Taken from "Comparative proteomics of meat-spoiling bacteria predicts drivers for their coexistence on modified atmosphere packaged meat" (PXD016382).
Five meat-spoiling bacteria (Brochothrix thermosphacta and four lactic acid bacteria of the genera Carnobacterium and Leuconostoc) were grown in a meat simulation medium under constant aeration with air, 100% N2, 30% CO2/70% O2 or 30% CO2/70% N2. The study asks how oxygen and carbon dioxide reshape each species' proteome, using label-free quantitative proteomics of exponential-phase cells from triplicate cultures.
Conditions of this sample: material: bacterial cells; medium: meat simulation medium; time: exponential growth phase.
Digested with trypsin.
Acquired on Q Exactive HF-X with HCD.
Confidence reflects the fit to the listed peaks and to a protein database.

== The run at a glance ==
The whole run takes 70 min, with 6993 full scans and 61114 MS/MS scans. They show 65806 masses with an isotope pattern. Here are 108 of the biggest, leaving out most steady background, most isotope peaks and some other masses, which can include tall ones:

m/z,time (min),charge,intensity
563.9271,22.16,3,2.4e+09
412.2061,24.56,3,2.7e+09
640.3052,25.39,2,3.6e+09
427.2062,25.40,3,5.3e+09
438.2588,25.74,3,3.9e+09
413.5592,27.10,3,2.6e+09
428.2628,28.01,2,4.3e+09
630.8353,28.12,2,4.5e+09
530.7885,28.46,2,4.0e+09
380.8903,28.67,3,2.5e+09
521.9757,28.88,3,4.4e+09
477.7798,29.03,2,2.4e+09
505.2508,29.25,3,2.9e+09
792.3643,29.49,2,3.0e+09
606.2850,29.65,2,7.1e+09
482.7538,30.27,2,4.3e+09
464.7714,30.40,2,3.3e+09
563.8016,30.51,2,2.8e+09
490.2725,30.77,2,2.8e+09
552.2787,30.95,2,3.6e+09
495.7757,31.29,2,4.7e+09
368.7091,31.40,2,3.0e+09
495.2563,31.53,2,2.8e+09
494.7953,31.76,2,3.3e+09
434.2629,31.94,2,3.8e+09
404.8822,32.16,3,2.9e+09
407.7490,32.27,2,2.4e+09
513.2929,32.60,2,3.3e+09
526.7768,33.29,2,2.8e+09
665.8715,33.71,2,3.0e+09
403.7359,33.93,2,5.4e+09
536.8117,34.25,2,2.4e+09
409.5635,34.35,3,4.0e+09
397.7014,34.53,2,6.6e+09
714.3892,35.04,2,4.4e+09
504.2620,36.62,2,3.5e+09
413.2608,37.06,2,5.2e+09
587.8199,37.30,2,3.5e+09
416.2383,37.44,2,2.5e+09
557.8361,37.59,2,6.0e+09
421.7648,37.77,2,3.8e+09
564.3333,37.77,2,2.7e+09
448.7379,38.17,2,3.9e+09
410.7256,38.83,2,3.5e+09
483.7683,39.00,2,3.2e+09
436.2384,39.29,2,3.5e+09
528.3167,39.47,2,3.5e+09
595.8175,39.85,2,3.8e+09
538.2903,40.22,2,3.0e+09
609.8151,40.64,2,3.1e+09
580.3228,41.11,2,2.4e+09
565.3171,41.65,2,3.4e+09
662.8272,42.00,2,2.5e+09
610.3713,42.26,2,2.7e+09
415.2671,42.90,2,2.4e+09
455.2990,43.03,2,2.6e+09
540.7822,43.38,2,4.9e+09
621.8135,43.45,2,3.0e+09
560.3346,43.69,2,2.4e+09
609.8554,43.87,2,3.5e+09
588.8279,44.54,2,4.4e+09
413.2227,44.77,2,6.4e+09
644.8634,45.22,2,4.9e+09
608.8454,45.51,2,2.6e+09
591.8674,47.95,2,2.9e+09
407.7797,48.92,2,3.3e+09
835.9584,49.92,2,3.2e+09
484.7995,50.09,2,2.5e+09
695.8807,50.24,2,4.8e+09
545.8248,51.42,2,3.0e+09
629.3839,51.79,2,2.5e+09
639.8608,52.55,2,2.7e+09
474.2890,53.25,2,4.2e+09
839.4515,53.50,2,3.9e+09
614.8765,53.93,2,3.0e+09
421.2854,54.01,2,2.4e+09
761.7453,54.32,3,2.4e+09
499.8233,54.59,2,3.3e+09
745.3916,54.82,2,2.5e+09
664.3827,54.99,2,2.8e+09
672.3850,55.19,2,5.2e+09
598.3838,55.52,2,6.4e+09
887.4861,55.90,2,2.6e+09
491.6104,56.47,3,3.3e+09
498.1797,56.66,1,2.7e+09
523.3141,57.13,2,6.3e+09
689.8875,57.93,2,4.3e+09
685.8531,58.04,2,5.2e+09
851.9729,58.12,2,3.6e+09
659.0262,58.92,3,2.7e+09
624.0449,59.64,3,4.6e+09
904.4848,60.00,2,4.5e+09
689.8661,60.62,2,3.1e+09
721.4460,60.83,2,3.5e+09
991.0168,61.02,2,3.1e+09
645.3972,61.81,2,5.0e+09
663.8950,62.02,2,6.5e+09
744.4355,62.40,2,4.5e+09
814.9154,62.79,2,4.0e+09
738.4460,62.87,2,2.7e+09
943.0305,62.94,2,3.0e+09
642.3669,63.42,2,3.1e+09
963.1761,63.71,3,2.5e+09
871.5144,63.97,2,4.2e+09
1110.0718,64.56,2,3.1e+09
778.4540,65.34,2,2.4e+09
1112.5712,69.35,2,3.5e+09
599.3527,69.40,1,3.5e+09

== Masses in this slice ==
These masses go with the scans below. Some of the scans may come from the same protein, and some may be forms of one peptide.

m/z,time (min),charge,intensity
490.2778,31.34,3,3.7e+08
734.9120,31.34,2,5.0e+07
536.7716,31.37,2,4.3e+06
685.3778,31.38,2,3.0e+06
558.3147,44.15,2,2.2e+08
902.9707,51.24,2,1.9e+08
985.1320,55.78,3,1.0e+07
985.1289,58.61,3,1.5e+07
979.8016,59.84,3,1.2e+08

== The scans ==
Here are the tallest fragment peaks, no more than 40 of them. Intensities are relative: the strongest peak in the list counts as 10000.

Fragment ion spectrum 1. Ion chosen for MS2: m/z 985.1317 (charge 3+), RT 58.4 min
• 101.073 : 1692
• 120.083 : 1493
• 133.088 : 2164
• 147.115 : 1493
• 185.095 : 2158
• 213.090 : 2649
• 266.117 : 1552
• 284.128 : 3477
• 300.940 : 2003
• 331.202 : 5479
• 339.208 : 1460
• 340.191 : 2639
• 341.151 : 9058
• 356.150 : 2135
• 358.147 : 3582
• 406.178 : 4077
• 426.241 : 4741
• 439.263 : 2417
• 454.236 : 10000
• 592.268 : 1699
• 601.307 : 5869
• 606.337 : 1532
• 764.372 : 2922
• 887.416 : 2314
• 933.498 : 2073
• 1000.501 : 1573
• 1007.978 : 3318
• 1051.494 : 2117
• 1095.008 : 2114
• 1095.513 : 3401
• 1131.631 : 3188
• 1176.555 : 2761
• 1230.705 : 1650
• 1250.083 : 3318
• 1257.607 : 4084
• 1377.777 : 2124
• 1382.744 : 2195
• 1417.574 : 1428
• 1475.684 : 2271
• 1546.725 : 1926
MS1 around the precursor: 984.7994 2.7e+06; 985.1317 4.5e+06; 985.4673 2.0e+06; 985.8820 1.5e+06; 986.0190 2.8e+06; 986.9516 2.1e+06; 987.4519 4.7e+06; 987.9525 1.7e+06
Fragment assignments:
147.115  y1 +K
887.416  y7
1000.501  y8 +I
1257.607  y11 +GAE
1475.684  y13 +SM
1546.725  y14 +A
1007.978  y18^2
1051.494  y19^2 +S
1095.008  y20^2 +S
1250.083  y22^2 +FY
213.090  b2 +DP
284.128  b3 +A
341.151  b4 +G
454.236  b5 +L
601.307  b6 +F
764.372  b7 +Y
266.117  b3-H2O
185.095  a2
426.241  a5
339.208  internal PAGL
356.150  internal PEE
120.083  Imm-F
1095.513  y20^2 13C
Possible identities:
1. DPAGLFYSSPEELASMGAEINM[Oxidation]EHNVK with an M+1 precursor (prob. 95%)
Source protein: NADH oxidase (CKN69_08080, A0A7Z8G4T1)

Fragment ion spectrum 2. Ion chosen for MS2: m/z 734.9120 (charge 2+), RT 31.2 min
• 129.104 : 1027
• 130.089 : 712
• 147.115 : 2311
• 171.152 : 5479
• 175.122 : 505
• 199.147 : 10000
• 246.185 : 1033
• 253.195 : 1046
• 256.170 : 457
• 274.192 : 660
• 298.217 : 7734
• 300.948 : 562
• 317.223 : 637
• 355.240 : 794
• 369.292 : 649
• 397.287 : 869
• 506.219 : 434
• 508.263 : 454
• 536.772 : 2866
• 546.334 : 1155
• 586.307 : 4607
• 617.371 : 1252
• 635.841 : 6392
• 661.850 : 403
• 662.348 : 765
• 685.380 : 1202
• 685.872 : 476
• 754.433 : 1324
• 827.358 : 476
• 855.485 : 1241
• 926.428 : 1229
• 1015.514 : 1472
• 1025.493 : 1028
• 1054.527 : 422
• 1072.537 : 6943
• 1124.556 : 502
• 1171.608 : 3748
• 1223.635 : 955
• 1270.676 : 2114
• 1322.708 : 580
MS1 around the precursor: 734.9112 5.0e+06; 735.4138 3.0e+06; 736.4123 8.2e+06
Fragment assignments:
147.115  y1 +K
246.185  y2 +V
317.223  y3 +A
546.334  y6 +GTA
617.371  y7 +A
754.433  y8 +H
855.485  y9 +T
1015.514  y10 +C[Carbamidomethyl]
508.263  y10^2
1072.537  y11 +G
536.772  y11^2
1171.608  y12 +V
586.307  y12^2
1270.676  y13 +V
635.841  y13^2
685.380  y14^2 +V
199.147  b2 +VV
298.217  b3 +V
397.287  b4 +V
1223.635  b13
1322.708  b14 +V
129.104  y1-H2O
130.089  y1-NH3
1054.527  y11-H2O
171.152  a2
369.292  a4
256.170  internal VVG
355.240  internal VVVG
Possible identities:
1. VVVVGC[Carbamidomethyl]THAGTAAVK (prob. 99%)
Source protein: NADH oxidase (CKN69_08080, A0A7Z8G4T1)

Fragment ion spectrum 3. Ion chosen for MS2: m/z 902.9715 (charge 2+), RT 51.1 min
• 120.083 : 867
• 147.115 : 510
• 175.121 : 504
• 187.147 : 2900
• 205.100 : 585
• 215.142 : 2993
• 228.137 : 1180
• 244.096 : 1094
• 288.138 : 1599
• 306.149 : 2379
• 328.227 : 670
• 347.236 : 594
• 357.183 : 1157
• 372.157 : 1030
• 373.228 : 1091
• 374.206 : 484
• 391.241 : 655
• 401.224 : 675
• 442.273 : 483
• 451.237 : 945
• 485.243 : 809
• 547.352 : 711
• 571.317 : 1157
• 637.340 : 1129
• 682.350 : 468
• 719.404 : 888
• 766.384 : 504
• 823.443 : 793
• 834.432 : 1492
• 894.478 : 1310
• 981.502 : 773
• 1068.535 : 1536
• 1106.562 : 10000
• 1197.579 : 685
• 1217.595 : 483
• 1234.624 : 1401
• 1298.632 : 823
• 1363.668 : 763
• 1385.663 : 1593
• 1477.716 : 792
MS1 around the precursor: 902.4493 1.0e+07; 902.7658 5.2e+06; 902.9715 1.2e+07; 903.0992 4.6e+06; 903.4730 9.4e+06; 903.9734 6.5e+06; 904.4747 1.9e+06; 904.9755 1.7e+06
Fragment assignments:
175.121  y1 +R
451.237  y3 +FE
637.340  y5 +SV
823.443  y7 +SV
894.478  y8 +A
1106.562  y10 +PD
1234.624  y11 +Q
1363.668  y12 +E
1477.716  y13 +N
215.142  b2 +TI
328.227  b3 +L
442.273  b4 +N
571.317  b5 +E
1217.595  y11-NH3
682.350  b6-NH3
187.147  a2
228.137  internal LN
244.096  internal NE
357.183  internal LNE
372.157  internal NEQ
485.243  internal LNEQ
120.083  Imm-F
Possible identities:
1. TILNEQPDASVSVFER (prob. 99%)
Source protein: NADH oxidase (CKN69_08080, A0A7Z8G4T1)

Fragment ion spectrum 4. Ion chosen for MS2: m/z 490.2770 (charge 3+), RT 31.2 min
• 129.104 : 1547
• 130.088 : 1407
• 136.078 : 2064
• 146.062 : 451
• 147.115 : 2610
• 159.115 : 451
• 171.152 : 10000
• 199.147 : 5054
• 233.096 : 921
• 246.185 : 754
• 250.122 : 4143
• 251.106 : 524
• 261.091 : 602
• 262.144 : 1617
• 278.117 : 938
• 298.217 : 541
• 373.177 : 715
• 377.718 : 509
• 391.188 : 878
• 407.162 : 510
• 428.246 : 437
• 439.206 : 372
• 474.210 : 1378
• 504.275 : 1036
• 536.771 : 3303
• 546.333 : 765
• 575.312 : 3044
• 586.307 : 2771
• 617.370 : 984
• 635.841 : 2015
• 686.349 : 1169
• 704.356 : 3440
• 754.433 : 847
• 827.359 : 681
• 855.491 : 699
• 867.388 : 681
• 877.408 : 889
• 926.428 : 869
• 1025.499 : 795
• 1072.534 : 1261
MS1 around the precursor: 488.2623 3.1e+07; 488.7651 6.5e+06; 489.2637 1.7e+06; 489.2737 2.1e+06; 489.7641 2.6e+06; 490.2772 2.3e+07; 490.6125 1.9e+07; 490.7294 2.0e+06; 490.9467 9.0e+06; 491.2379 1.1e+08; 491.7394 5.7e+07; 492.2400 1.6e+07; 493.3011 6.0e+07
The same neutral mass as scan 2, at another charge and at about the same time. Recurring here: that scan's y2, y6, y7, y8, y11, y11^2, y12^2 and y13^2.
Fragment assignments:
147.115  y1 +K
246.185  y2 +V
159.115  y3^2 +A
546.333  y6 +GTA
617.370  y7 +A
754.433  y8 +H
377.718  y8^2
428.246  y9^2 +T
1072.534  y11 +GC[Carbamidomethyl]
536.771  y11^2
586.307  y12^2 +V
635.841  y13^2 +V
199.147  b2 +VV
298.217  b3 +V
129.104  y1-H2O
130.088  y1-NH3
171.152  a2
Possible identities:
1. VVVVGC[Carbamidomethyl]THAGTAAVK (prob. 99%)
Source protein: NADH oxidase (CKN69_08080, A0A7Z8G4T1)
Likely co-fragmented peptide: NYEALEDK (2+), giving y2 262.144, b2 278.117, y3 391.188, b3 407.162, y4 504.275, y5 575.312, y6 704.356

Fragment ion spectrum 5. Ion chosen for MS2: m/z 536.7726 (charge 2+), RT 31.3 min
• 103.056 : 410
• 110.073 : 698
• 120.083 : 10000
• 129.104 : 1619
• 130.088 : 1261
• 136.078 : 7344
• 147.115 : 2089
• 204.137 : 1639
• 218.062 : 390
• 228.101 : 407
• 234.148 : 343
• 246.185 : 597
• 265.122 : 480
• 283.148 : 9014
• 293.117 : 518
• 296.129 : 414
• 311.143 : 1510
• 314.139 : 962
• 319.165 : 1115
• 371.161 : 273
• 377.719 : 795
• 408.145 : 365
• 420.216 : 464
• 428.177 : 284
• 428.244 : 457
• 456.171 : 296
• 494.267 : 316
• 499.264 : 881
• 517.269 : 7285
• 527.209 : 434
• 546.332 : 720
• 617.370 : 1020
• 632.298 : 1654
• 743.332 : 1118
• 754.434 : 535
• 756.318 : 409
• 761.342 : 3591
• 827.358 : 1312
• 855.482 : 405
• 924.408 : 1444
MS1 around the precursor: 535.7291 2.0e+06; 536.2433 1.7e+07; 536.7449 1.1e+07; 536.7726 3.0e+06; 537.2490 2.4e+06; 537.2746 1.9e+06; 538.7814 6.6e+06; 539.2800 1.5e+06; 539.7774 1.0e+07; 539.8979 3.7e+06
Relative to scan 4, this peptide measures about 396.28 Da lighter. The two peak together, so the shorter may have broken off the longer in the ion source. The peaks in common include scan 4's y1, y2, y6, y7, y8, y8^2 and y9^2.
Fragment assignments:
147.115  y1 +K
246.185  y2 +V
546.332  y6
617.370  y7 +A
754.434  y8 +H
377.719  y8^2
855.482  y9 +T
428.244  y9^2
218.062  b2 +GC[Carbamidomethyl]
456.171  b4 +TH
527.209  b5 +A
756.318  b8 +GTA
827.358  b9 +A
129.104  y1-H2O
130.088  y1-NH3
428.177  a4
110.073  Imm-H
Possible identities:
1. GC[Carbamidomethyl]THAGTAAVK (prob. 99%)
Source protein: NADH oxidase (CKN69_08080, A0A7Z8G4T1)

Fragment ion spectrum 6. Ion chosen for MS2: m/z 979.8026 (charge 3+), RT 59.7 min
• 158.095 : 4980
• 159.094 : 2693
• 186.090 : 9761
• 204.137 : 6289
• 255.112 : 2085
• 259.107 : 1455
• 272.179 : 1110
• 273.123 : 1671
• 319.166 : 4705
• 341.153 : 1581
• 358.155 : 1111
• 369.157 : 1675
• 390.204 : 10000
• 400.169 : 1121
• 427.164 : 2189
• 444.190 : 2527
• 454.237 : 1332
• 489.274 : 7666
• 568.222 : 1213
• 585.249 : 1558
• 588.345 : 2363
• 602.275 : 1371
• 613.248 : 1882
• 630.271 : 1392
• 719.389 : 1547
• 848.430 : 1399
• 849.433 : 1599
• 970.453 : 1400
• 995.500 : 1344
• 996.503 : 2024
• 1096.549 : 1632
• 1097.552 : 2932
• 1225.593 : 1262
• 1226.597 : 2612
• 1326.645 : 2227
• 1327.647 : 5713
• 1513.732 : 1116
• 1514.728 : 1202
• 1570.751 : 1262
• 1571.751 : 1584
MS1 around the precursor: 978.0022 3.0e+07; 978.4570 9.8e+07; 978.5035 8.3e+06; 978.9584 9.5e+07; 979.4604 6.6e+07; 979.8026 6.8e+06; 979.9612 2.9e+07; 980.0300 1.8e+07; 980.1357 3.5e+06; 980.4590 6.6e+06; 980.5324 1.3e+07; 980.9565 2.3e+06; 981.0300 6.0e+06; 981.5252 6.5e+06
Fragment assignments: none made
Possible identities: unknown

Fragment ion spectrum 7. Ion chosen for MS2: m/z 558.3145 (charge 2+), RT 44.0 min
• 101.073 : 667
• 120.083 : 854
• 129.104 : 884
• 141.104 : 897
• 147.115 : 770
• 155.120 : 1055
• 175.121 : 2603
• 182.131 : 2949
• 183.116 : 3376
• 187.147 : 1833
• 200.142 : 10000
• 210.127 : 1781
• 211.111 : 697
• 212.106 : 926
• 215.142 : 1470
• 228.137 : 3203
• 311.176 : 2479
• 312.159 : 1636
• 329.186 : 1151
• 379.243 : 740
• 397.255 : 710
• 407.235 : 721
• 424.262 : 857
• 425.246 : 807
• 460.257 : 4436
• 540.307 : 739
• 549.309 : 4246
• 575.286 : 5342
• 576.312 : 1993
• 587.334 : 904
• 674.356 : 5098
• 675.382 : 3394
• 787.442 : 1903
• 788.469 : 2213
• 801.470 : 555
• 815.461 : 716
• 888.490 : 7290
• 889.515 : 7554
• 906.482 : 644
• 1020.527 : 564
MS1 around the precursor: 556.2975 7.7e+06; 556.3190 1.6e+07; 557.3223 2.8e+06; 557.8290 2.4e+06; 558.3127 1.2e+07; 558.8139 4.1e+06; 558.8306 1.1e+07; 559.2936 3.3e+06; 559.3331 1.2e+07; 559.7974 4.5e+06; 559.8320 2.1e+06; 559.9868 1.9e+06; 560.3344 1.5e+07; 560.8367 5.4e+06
Fragment assignments:
175.121  y1 +R
460.257  y4 +GLD
575.286  y5 +D
674.356  y6 +V
787.442  y7 +L
888.490  y8 +T
228.137  b2 +QV
329.186  b3 +T
210.127  b2-H2O
211.111  b2-NH3
311.176  b3-H2O
312.159  b3-NH3
424.262  b4-H2O
425.246  b4-NH3
101.073  a1
200.142  a2
549.309  prec-H2O^2
187.147  internal TL-CO
215.142  internal TL
Possible identities:
1. QVTLVDGLDR (prob. 99%)
Source protein: NADH oxidase (CKN69_08080, A0A7Z8G4T1)

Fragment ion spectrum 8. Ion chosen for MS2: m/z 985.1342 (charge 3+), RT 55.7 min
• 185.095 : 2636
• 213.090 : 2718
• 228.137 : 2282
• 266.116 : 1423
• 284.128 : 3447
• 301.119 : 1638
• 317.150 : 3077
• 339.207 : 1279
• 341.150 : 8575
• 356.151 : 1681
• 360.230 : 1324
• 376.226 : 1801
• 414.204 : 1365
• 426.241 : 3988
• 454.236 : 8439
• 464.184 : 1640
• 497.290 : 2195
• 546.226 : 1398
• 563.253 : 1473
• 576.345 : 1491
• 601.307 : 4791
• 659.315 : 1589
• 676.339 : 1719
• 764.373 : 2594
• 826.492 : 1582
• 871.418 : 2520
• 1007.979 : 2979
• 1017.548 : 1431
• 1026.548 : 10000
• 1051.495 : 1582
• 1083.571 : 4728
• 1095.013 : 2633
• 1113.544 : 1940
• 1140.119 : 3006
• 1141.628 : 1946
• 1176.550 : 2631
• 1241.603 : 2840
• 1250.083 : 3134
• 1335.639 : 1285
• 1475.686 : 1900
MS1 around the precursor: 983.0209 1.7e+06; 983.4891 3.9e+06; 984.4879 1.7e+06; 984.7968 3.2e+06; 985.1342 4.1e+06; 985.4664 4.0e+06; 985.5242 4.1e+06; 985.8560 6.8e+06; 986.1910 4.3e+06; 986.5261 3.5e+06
Fragment assignments:
360.230  y3 +NVK
497.290  y4 +H
871.418  y7 +NME
1113.544  y9 +EI
1241.603  y11 +GA
1475.686  y13 +SM[Oxidation]
1007.979  y18^2
1051.495  y19^2 +S
1095.013  y20^2 +S
1176.550  y21^2 +Y
1250.083  y22^2 +F
213.090  b2 +DP
284.128  b3 +A
341.150  b4 +G
454.236  b5 +L
601.307  b6 +F
764.373  b7 +Y
266.116  b3-H2O
185.095  a2
426.241  a5
228.137  internal IN
339.207  internal PAGL
356.151  internal PEE
Possible identities:
1. DPAGLFYSSPEELASM[Oxidation]GAEINMEHNVK with an M+1 precursor (prob. 99%)
Source protein: NADH oxidase (CKN69_08080, A0A7Z8G4T1)

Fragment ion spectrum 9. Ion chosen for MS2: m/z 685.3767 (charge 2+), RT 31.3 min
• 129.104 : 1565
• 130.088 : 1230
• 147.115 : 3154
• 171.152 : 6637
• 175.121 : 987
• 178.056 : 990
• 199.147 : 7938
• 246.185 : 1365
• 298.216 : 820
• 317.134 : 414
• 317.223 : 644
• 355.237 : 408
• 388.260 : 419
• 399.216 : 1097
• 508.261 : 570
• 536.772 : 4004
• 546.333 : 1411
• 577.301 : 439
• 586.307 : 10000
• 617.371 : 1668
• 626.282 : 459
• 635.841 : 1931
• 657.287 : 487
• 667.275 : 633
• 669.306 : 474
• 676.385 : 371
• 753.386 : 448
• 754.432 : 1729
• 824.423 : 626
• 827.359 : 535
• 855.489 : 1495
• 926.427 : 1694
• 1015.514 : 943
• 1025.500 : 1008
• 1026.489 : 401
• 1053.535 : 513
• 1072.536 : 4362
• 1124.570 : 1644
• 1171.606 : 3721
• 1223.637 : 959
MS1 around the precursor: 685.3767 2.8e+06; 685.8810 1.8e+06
Compared with scan 4, the neutral mass is about 99.07 Da lighter. Shared peaks include scan 4's y2, y6, y7, y8, y11, y11^2, y12^2 and y13^2.
Fragment assignments:
147.115  y1 +K
246.185  y2 +V
317.223  y3 +A
388.260  y4 +A
546.333  y6 +GT
617.371  y7 +A
754.432  y8 +H
855.489  y9 +T
1015.514  y10 +C[Carbamidomethyl]
508.261  y10^2
1072.536  y11 +G
536.772  y11^2
1171.606  y12 +V
586.307  y12^2
635.841  y13^2 +V
199.147  b2 +VV
298.216  b3 +V
355.237  b4 +G
753.386  b7 +C[Carbamidomethyl]TH
824.423  b8 +A
1053.535  b11 +GTA
1124.570  b12 +A
1223.637  b13 +V
129.104  y1-H2O
130.088  y1-NH3
577.301  y12-H2O^2
171.152  a2
317.134  internal VGC[Carbamidomethyl]
Possible identities:
1. VVVGC[Carbamidomethyl]THAGTAAVK (prob. 99%)
Source protein: NADH oxidase (CKN69_08080, A0A7Z8G4T1)

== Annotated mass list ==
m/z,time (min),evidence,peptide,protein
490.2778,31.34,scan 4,VVVVGC[Carbamidomethyl]THAGTAAVK,NADH oxidase (A0A7Z8G4T1)
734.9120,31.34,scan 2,VVVVGC[Carbamidomethyl]THAGTAAVK,NADH oxidase (A0A7Z8G4T1)
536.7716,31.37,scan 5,GC[Carbamidomethyl]THAGTAAVK,NADH oxidase (A0A7Z8G4T1)
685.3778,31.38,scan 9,VVVGC[Carbamidomethyl]THAGTAAVK,NADH oxidase (A0A7Z8G4T1)
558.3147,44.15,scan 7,QVTLVDGLDR,NADH oxidase (A0A7Z8G4T1)
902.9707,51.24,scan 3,TILNEQPDASVSVFER,NADH oxidase (A0A7Z8G4T1)
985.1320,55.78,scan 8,DPAGLFYSSPEELASM[Oxidation]GAEINMEHNVK with an M+1 precursor,NADH oxidase (A0A7Z8G4T1)
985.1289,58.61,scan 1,DPAGLFYSSPEELASMGAEINM[Oxidation]EHNVK with an M+1 precursor,NADH oxidase (A0A7Z8G4T1)
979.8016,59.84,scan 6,unknown,-

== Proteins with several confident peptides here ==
- Scans 1, 2, 3, 4, 5, 7, 8 and 9: 6 peptides of NADH oxidase (CKN69_08080, A0A7Z8G4T1). These scans cover residues 3-33, 54-80 and 172-181 of its 451 residues.